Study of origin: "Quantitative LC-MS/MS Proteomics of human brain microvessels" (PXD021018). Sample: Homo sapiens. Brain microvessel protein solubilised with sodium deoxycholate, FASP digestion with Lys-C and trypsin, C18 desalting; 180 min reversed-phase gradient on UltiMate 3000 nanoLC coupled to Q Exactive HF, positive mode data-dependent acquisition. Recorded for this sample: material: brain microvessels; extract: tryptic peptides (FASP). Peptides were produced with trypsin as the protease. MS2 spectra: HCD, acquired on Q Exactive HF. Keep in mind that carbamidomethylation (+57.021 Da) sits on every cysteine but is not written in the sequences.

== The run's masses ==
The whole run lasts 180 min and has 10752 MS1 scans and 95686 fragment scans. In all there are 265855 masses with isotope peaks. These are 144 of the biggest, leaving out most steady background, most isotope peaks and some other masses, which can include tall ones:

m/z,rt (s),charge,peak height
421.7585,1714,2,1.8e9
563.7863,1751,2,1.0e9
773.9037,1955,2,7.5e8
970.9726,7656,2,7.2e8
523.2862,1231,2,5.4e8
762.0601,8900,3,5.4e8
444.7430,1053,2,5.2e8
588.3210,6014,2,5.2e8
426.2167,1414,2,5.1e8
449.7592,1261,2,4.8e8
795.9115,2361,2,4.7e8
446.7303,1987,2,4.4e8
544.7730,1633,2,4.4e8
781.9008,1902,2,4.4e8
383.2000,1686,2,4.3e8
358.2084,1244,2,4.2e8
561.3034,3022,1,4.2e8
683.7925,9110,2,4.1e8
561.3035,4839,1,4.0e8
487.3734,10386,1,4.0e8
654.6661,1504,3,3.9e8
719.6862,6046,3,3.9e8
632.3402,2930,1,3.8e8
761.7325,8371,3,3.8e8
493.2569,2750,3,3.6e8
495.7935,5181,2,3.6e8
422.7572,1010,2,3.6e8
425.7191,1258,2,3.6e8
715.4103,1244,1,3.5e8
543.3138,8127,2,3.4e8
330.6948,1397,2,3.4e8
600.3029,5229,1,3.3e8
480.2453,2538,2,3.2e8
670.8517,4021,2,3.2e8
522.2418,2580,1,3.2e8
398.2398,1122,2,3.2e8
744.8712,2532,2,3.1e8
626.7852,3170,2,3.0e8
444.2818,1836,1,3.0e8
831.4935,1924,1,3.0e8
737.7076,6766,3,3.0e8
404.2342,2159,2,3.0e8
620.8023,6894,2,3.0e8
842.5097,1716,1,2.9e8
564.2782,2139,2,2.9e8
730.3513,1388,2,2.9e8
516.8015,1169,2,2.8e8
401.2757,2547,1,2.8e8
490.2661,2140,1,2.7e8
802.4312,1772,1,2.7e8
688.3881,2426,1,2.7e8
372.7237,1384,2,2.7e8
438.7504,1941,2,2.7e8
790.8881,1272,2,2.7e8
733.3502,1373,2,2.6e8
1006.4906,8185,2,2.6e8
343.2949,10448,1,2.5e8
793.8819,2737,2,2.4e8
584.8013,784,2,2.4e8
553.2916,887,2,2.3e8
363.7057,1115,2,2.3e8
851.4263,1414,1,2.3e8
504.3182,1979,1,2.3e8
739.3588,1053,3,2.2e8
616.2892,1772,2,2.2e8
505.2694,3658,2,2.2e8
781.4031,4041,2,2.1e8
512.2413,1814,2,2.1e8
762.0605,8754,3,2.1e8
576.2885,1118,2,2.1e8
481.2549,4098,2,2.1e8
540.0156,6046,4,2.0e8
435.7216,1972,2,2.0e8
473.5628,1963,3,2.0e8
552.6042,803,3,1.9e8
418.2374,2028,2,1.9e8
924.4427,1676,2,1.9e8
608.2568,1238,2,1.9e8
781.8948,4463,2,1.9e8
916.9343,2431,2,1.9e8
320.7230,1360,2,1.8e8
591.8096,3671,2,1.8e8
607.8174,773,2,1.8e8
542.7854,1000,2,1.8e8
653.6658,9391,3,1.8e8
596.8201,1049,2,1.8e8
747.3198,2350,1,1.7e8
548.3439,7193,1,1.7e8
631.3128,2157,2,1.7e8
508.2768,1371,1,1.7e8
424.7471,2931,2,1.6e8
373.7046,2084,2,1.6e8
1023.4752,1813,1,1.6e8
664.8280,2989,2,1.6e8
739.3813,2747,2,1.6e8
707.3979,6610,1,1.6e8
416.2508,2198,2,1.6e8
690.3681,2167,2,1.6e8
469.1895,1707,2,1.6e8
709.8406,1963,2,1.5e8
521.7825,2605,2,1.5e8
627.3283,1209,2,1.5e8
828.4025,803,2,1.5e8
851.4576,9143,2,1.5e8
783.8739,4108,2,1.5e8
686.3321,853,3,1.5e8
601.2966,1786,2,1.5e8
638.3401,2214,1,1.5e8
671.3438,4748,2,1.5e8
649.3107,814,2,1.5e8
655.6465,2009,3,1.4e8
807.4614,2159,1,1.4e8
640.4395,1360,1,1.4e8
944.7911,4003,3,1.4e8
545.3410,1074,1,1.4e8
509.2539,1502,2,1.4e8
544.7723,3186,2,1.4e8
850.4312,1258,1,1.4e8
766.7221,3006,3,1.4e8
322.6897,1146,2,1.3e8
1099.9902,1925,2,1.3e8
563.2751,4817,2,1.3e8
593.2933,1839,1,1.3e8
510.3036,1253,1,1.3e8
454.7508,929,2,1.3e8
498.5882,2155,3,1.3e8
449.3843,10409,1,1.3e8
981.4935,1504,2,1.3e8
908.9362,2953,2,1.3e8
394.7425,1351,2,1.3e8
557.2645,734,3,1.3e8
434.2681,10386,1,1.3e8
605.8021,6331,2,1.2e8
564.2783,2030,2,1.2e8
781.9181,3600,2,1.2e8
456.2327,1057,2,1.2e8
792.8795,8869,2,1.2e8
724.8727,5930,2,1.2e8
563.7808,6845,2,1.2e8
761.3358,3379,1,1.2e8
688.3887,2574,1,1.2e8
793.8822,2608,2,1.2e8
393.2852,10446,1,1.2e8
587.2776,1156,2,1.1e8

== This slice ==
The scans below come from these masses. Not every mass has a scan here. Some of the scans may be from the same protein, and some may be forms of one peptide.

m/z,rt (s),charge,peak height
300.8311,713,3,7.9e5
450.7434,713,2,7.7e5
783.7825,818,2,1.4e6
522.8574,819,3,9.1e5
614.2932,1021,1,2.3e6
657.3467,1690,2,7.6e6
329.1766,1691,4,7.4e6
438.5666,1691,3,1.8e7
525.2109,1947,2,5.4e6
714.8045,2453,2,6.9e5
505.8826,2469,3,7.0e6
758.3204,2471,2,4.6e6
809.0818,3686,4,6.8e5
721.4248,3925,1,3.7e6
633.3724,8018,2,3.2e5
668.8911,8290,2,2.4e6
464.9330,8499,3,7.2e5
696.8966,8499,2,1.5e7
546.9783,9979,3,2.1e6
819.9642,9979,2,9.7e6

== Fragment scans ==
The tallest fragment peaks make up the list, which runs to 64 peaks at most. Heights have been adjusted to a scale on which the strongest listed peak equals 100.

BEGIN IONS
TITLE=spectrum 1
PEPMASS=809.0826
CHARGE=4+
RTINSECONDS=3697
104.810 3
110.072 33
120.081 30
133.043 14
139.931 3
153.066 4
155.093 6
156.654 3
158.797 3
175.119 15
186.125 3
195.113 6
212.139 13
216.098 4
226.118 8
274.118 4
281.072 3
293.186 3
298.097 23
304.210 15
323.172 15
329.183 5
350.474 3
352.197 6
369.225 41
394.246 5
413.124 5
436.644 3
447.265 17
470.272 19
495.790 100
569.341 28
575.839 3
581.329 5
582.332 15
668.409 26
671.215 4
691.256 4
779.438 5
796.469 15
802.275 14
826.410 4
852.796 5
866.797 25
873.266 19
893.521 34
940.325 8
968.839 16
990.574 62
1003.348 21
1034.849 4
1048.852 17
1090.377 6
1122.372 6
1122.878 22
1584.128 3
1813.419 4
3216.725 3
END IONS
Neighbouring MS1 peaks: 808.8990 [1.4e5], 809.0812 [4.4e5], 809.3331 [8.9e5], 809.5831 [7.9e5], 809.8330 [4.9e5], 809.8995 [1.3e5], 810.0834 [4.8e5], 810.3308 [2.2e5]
Leading candidate: HCDEESDCPDRSDEFGCM[+15.9949]PPQVVTPPR
Reliability: very strong
Source protein: Basement membrane-specific heparan sulfate proteoglycan core protein (HSPG2, P98160)
Fragment assignments: imm. H 110.072, imm. F 120.081, imm. C(cam) 133.043, y_1+ 175.119, internal PP 195.113, internal PQ 226.118, b_2+ 298.097, internal PPQ 323.172, y_3-NH3+ 352.197, y_3+ 369.225, b_3+ 413.124, y_8++ 447.265, y_4+ 470.272, y_9++ 495.790, y_5+ 569.341, y_6+ 668.409, b_5+ 671.215, y_7-NH3+ 779.438, y_7+ 796.469, b_13++ 802.275, b_14++ 866.797, b_7+ 873.266, y_8+ 893.521, b_15++ 940.325, b_16++ 968.839, y_9+ 990.574, b_17++ 1048.852, b_18++ 1122.372

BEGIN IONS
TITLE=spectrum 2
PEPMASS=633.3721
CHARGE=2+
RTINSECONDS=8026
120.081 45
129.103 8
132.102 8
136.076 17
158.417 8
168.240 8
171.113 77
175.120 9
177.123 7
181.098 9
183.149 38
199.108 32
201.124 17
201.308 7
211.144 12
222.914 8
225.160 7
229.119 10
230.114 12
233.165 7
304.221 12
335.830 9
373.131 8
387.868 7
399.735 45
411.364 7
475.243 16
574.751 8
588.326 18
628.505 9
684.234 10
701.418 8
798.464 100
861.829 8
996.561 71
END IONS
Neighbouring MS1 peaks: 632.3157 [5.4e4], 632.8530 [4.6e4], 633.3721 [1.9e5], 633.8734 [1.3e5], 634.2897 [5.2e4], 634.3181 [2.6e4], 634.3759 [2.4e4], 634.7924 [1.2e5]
Leading candidate: IGVPTPIINWR
Reliability: very strong
Source protein: Basement membrane-specific heparan sulfate proteoglycan core protein (HSPG2, P98160)
Fragment assignments: b_2+ 171.113, y_1+ 175.120, internal PT-H2O 181.098, internal PI-CO 183.149, internal PT 199.108, internal PI 211.144, y_6++ 399.735, y_3+ 475.243, y_4+ 588.326, y_5+ 701.418, y_6+ 798.464, y_8+ 996.561

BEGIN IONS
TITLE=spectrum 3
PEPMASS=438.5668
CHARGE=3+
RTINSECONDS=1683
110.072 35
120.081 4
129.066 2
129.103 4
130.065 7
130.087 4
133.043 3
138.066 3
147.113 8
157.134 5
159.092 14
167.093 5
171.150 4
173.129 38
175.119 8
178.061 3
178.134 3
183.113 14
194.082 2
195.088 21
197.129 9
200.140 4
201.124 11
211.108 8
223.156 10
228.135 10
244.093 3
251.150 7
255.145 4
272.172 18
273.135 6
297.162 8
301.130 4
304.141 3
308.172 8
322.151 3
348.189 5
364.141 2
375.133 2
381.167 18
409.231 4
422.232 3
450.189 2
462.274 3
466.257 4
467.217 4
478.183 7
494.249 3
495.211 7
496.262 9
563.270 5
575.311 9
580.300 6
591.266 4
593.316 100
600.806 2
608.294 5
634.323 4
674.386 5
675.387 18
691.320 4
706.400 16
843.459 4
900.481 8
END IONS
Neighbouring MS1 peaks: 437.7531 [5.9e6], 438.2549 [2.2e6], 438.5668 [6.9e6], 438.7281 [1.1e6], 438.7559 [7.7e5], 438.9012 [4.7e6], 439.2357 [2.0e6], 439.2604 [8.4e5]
Leading candidate: LNWGHIPSHPR
Reliability: very strong
Source protein: Basement membrane-specific heparan sulfate proteoglycan core protein (HSPG2, P98160)
Fragment assignments: imm. H 110.072, imm. W 159.092, internal GH-CO 167.093, y_1+ 175.119, internal GH 195.088, a_2+ 200.140, b_2-NH3+ 211.108, internal HI-CO 223.156, b_2+ 228.135, internal HI 251.150, y_2-NH3+ 255.145, y_2+ 272.172, internal NW-CO 273.135, y_5++ 297.162, internal NW 301.130, internal PSH-H2O 304.141, internal GHI 308.172, internal PSH 322.151, internal WGH 381.167, y_3+ 409.231, y_7++ 422.232, internal WGHI 494.249, internal NWGH 495.211, y_4+ 496.262, y_5-H2O+ 575.311, a_5+ 580.300, b_5-NH3+ 591.266, y_5+ 593.316, y_10++ 600.806, b_5+ 608.294, y_6+ 706.400, y_7+ 843.459, y_8+ 900.481

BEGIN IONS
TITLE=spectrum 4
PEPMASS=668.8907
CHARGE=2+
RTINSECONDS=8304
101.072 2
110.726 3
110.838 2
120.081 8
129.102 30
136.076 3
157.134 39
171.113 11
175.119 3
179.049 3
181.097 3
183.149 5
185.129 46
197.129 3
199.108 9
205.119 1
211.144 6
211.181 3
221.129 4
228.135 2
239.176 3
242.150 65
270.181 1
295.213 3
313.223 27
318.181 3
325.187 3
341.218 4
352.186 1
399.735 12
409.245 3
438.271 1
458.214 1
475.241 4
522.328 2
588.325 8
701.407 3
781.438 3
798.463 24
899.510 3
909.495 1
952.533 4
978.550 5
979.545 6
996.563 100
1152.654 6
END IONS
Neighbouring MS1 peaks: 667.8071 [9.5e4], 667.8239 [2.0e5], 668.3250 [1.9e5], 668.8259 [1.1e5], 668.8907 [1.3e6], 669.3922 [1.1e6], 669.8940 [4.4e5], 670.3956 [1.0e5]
Relative to scan 2, the neutral mass is about 71.04 Da heavier. Shared peaks include that scan's y_1+, y_3+, y_4+, y_5+, y_6+, y_6++ and y_8+. Shifted by that mass: that scan's b_2+ to 242.150 (b_3+ here).
Leading candidate: AIGVPTPIINWR
Reliability: very strong
Source protein: Basement membrane-specific heparan sulfate proteoglycan core protein (HSPG2, P98160)
Fragment assignments: a_2+ 157.134, internal IG 171.113, y_1+ 175.119, internal PT-H2O 181.097, internal PI-CO 183.149, b_2+ 185.129, internal VP 197.129, internal PT 199.108, internal PI 211.144, internal IN 228.135, b_3+ 242.150, internal IGV 270.181, a_4+ 313.223, b_4+ 341.218, y_6++ 399.735, internal PTPI 409.245, b_5+ 438.271, y_3-NH3+ 458.214, y_3+ 475.241, internal PTPII 522.328, y_4+ 588.325, y_5+ 701.407, y_6-NH3+ 781.438, y_6+ 798.463, y_7+ 899.510, y_8-H2O+ 978.550, y_8-NH3+ 979.545, y_8+ 996.563, y_10+ 1152.654

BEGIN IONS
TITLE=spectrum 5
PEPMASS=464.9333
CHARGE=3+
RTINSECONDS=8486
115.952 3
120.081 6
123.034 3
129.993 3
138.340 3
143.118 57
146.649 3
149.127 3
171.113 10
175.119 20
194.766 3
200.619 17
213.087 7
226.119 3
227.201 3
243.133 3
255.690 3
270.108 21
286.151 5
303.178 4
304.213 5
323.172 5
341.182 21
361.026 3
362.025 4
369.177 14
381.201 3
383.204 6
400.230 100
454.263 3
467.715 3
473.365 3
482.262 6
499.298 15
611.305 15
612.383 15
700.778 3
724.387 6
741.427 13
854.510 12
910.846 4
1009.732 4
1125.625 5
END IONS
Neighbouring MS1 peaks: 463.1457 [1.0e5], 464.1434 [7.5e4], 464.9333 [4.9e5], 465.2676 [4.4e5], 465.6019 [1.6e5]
Leading candidate: GIPDGVLELVPQR
Reliability: very strong
Source protein: Basement membrane-specific heparan sulfate proteoglycan core protein (HSPG2, P98160)
Fragment assignments: a_2+ 143.118, b_2+ 171.113, y_1+ 175.119, y_3++ 200.619, internal PD 213.087, internal PQ 226.119, internal LE 243.133, internal PDG 270.108, y_2-NH3+ 286.151, y_2+ 303.178, internal PDGV 369.177, y_3-NH3+ 383.204, y_3+ 400.230, internal PDGVL 482.262, y_4+ 499.298, internal PDGVLE 611.305, y_5+ 612.383, y_6+ 741.427, y_7+ 854.510, y_10+ 1125.625

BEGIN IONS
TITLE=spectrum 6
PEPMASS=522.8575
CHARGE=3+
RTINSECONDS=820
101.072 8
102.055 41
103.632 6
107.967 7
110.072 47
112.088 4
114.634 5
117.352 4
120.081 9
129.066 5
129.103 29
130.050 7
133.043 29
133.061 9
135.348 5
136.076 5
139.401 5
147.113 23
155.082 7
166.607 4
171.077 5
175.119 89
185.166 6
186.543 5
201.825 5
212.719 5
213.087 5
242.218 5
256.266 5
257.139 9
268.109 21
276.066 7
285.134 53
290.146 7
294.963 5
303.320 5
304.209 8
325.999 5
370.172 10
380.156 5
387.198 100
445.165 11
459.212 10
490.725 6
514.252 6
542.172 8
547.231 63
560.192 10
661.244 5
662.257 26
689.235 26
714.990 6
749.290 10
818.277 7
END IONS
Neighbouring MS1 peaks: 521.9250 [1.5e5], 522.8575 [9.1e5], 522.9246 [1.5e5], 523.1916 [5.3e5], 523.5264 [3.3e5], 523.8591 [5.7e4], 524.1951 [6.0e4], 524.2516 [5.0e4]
Leading candidate: FHCDEESDCPDR
Reliability: very strong
Source protein: Basement membrane-specific heparan sulfate proteoglycan core protein (HSPG2, P98160)
Fragment assignments: imm. E 102.055, imm. H 110.072, imm. R-NH3 112.088, imm. F 120.081, imm. C(cam) 133.043, y_1+ 175.119, internal PD 213.087, a_2+ 257.139, internal CD 276.066, b_2+ 285.134, y_2+ 290.146, y_3-NH3+ 370.172, y_3+ 387.198, b_3+ 445.165, y_4+ 547.231, b_4+ 560.192, a_5+ 661.244, y_5+ 662.257, b_5+ 689.235, y_6+ 749.290, b_6+ 818.277

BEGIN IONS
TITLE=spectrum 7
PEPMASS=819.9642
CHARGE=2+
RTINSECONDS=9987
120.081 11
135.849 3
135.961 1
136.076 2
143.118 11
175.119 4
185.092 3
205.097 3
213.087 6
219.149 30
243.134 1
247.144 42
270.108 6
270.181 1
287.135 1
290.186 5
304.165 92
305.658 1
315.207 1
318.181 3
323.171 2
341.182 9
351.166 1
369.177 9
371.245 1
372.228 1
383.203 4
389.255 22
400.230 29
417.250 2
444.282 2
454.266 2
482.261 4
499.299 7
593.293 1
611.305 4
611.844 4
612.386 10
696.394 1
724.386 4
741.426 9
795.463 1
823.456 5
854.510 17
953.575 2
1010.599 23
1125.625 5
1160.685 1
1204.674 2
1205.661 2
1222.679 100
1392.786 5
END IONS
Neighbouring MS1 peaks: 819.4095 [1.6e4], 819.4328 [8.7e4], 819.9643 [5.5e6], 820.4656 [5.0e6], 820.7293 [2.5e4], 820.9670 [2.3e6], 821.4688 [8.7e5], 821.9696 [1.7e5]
Compared with scan 5, the neutral mass is about 246.14 Da heavier. The peaks in common include that scan's y_1+, y_3+, y_4+, y_5+, y_6+, y_7+ and y_10+. Shifted by that mass: scan 5's b_2+ to 417.250 (b_4+ here).
Leading candidate: VFGIPDGVLELVPQR
Reliability: very strong
Source protein: Basement membrane-specific heparan sulfate proteoglycan core protein (HSPG2, P98160)
Fragment assignments: imm. F 120.081, y_1+ 175.119, internal PD-CO 185.092, internal FG 205.097, internal PD 213.087, a_2+ 219.149, internal LE 243.134, b_2+ 247.144, internal PDG 270.108, internal GVL 270.181, b_3+ 304.165, internal FGI 318.181, internal PDGV 369.177, y_3-NH3+ 383.203, a_4+ 389.255, y_3+ 400.230, b_4+ 417.250, internal PDGVL 482.261, y_4+ 499.299, internal PDGVLE 611.305, y_11++ 611.844, y_5+ 612.386, y_6+ 741.426, y_7+ 854.510, y_8+ 953.575, y_9+ 1010.599, y_10+ 1125.625, y_11-H2O+ 1204.674, y_11-NH3+ 1205.661, y_11+ 1222.679, y_13+ 1392.786

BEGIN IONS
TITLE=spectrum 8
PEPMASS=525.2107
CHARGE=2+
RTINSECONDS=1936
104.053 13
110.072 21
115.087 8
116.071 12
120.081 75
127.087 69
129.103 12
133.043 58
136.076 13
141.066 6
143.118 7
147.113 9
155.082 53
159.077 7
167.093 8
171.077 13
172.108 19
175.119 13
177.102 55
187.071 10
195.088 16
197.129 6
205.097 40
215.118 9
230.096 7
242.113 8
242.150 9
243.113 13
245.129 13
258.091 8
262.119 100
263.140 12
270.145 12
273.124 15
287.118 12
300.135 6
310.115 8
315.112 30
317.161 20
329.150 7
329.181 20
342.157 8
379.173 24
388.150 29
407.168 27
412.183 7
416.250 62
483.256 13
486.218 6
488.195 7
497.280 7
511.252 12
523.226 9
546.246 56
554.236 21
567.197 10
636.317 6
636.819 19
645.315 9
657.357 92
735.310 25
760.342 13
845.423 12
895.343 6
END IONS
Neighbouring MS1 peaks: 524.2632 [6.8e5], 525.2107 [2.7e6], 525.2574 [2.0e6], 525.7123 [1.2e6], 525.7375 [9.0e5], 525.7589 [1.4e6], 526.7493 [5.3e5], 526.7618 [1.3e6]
Leading candidate: GPCPDGHFY
Reliability: strong
Source protein: Basement membrane-specific heparan sulfate proteoglycan core protein (HSPG2, P98160)
Fragment assignments: imm. H 110.072, imm. F 120.081, a_2+ 127.087, imm. C(cam) 133.043, imm. Y 136.076, b_2+ 155.082, y_4++ 262.119, a_3+ 287.118, internal DGH 310.115, b_3+ 315.112, y_2+ 329.150, internal GHF 342.157, internal PDGH 407.168, y_4+ 523.226, internal PDGHF 554.236, y_6+ 735.310, y_7+ 895.343

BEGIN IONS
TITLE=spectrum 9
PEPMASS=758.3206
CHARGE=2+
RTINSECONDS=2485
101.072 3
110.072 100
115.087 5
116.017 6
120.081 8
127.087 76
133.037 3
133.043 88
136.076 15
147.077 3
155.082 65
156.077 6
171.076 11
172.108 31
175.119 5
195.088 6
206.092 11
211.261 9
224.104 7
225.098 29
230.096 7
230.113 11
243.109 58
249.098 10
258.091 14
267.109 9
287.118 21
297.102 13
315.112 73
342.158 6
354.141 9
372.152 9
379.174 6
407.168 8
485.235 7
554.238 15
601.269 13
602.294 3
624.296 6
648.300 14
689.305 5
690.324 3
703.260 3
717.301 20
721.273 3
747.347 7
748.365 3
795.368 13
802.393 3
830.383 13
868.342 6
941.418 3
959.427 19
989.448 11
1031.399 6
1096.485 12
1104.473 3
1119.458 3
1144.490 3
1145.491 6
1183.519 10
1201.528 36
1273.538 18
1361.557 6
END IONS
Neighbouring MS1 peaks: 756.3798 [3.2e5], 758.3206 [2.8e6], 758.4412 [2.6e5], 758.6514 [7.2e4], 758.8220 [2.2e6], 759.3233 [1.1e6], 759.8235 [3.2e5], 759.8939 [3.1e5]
Relative to scan 8, this peptide measures about 466.22 Da heavier. Recurring here: scan 8's b_2+ and b_3+. Moved by the same mass: that scan's y_2+ to 795.368 (y_6+ here), y_4+ to 989.448 (y_8+ here), y_6+ to 1201.528 (y_10+ here), y_7+ to 1361.557 (y_11+ here).
Leading candidate: GPCPDGHFYLEHS
Reliability: very strong
Source protein: Basement membrane-specific heparan sulfate proteoglycan core protein (HSPG2, P98160)
Fragment assignments: imm. H 110.072, imm. F 120.081, a_2+ 127.087, imm. C(cam) 133.043, imm. Y 136.076, b_2+ 155.082, internal GH 195.088, y_2-H2O+ 225.098, internal PC-CO 230.096, y_2+ 243.109, internal EH-H2O 249.098, internal PC 258.091, internal EH 267.109, a_3+ 287.118, b_3-H2O+ 297.102, b_3+ 315.112, internal GHF 342.158, y_3-H2O+ 354.141, y_3+ 372.152, internal PDGH 407.168, y_4+ 485.235, internal PDGHF 554.238, y_10++ 601.269, y_5+ 648.300, b_7-H2O+ 703.260, internal PDGHFY 717.301, b_7+ 721.273, y_6+ 795.368, b_8+ 868.342, y_8+ 989.448, b_9+ 1031.399, y_9+ 1104.473, b_10+ 1144.490, y_10-H2O+ 1183.519, y_10+ 1201.528, b_11+ 1273.538, y_11+ 1361.557

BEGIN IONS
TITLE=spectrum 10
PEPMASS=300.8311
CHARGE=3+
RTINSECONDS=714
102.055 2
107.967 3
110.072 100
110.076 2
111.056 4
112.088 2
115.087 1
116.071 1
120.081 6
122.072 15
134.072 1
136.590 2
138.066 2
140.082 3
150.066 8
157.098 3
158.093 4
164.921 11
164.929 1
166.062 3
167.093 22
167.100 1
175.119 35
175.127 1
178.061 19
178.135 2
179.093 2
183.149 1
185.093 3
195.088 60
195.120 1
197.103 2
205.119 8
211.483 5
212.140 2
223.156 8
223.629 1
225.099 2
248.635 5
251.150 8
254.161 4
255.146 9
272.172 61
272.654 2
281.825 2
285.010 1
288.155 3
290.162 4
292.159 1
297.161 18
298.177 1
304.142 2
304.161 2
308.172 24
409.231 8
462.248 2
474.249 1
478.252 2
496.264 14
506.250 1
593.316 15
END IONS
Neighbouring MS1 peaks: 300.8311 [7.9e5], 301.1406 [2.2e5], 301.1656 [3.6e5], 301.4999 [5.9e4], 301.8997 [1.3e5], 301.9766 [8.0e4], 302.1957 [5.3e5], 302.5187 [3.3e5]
Against scan 3, the neutral mass is about 413.21 Da lighter. Shared peaks include scan 3's y_1+, y_2+, y_3+, y_4+, y_5+ and y_5++. Moved by the same mass: scan 3's b_5+ to 195.088 (b_2+ here).
Leading candidate: GHIPSHPR
Reliability: very strong
Source protein: Basement membrane-specific heparan sulfate proteoglycan core protein (HSPG2, P98160)
Fragment assignments: imm. H 110.072, imm. R-NH3 112.088, y_2++ 136.590, internal PS-CO 157.098, y_1-NH3+ 158.093, a_2+ 167.093, y_1+ 175.119, internal PS 185.093, b_2+ 195.088, internal SH-CO 197.103, y_3++ 205.119, internal HI-CO 223.156, internal SH 225.099, y_4++ 248.635, internal HI 251.150, y_2-H2O+ 254.161, y_2-NH3+ 255.146, y_2+ 272.172, y_7+++ 281.825, y_5-H2O++ 288.155, b_3-H2O+ 290.162, y_5++ 297.161, internal IPS 298.177, b_3+ 308.172, y_3+ 409.231, b_5-H2O+ 474.249, y_4-H2O+ 478.252, y_4+ 496.264, y_5+ 593.316

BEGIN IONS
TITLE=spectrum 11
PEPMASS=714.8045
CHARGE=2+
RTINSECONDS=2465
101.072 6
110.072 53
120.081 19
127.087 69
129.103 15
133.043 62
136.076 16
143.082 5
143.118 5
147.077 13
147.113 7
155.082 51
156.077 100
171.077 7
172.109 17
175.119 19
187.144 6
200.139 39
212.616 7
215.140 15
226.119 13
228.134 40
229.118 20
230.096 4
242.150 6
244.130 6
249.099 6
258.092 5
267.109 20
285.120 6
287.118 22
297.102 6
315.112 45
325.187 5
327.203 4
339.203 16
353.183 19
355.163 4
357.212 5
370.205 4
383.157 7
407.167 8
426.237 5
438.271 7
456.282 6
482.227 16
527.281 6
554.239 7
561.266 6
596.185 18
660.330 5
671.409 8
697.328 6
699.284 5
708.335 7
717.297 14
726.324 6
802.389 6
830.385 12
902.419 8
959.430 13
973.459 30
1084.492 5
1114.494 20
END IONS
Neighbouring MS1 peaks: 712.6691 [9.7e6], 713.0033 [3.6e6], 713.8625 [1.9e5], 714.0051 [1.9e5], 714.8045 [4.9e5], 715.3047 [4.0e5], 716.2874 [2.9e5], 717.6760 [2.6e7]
Against scan 9, this peptide measures about 87.03 Da lighter. Recurring here: scan 9's b_2+ and b_3+. Moved by the same mass: that scan's y_2+ to 156.077 (y_1+ here), y_3+ to 285.120 (y_2+ here), y_5+ to 561.266 (y_4+ here), y_6+ to 708.335 (y_5+ here), y_8+ to 902.419 (y_7+ here).
Leading candidate: GPCPDGHFYLEH
Reliability: very strong
Source protein: Basement membrane-specific heparan sulfate proteoglycan core protein (HSPG2, P98160)
Fragment assignments: imm. H 110.072, imm. F 120.081, a_2+ 127.087, imm. C(cam) 133.043, imm. Y 136.076, b_2+ 155.082, y_1+ 156.077, internal PC-CO 230.096, internal PC 258.092, y_2-H2O+ 267.109, y_2+ 285.120, a_3+ 287.118, b_3-H2O+ 297.102, b_3+ 315.112, internal PDGH 407.167, internal PDGHF 554.239, y_4+ 561.266, y_5+ 708.335, internal PDGHFY 717.297, y_7+ 902.419, y_9+ 1114.494

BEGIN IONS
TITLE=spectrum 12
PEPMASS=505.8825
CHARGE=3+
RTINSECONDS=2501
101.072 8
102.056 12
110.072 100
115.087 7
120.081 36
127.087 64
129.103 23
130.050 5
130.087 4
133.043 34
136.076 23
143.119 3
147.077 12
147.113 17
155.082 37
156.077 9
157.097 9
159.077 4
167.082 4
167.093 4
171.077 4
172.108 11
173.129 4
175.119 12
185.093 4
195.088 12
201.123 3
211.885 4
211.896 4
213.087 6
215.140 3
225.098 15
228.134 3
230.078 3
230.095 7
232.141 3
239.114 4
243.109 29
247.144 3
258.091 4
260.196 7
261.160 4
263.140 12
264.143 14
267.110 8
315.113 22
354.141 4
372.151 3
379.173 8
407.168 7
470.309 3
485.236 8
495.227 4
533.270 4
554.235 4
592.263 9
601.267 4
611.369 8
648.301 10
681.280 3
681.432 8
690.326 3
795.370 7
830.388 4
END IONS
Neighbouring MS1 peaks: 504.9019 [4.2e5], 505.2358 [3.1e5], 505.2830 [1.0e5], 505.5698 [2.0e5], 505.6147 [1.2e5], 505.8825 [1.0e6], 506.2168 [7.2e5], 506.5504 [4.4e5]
Same neutral mass as scan 9, at another charge and at about the same time. The peaks in common include scan 9's b_2+, b_3+, y_2+, y_3+, y_4+, y_5+, y_6+ and y_10++.
Leading candidate: GPCPDGHFYLEHS
Reliability: very strong
Source protein: Basement membrane-specific heparan sulfate proteoglycan core protein (HSPG2, P98160)
Fragment assignments: imm. E 102.056, imm. H 110.072, imm. F 120.081, a_2+ 127.087, imm. C(cam) 133.043, imm. Y 136.076, b_2+ 155.082, internal GH-CO 167.093, internal PD-CO 185.093, internal GH 195.088, internal PD 213.087, y_2-H2O+ 225.098, internal PC-CO 230.095, internal EH-CO 239.114, y_2+ 243.109, internal PC 258.091, internal EH 267.110, b_3+ 315.113, y_3-H2O+ 354.141, y_3+ 372.151, internal PDGH 407.168, y_4+ 485.236, y_8++ 495.227, internal PDGHF 554.235, y_10-H2O++ 592.263, y_10++ 601.267, y_5+ 648.301, y_11++ 681.280, y_6+ 795.370

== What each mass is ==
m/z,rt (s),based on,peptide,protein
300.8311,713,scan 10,GHIPSHPR,HSPG2
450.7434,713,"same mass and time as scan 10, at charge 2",GHIPSHPR,HSPG2
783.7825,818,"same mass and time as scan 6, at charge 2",FHCDEESDCPDR,HSPG2
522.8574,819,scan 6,FHCDEESDCPDR,HSPG2
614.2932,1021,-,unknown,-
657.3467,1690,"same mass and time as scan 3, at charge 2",LNWGHIPSHPR,HSPG2
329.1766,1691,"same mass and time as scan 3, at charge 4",LNWGHIPSHPR,HSPG2
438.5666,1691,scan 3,LNWGHIPSHPR,HSPG2
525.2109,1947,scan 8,GPCPDGHFY,HSPG2
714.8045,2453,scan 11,GPCPDGHFYLEH,HSPG2
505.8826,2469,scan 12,GPCPDGHFYLEHS,HSPG2
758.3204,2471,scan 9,GPCPDGHFYLEHS,HSPG2
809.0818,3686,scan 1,HCDEESDCPDRSDEFGCM[+15.9949]PPQVVTPPR,HSPG2
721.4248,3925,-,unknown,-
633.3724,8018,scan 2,IGVPTPIINWR,HSPG2
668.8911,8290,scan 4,AIGVPTPIINWR,HSPG2
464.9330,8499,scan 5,GIPDGVLELVPQR,HSPG2
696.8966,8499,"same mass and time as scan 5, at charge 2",GIPDGVLELVPQR,HSPG2
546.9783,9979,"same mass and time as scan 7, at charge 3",VFGIPDGVLELVPQR,HSPG2
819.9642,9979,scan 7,VFGIPDGVLELVPQR,HSPG2

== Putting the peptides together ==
- Scans 1, 2, 3, 4, 5, 6, 7, 8, 9, 10, 11 and 12: 11 peptides of Basement membrane-specific heparan sulfate proteoglycan core protein (HSPG2, P98160). These scans cover residues 386-413, 430-452 and 488-515 of its 4391 residues.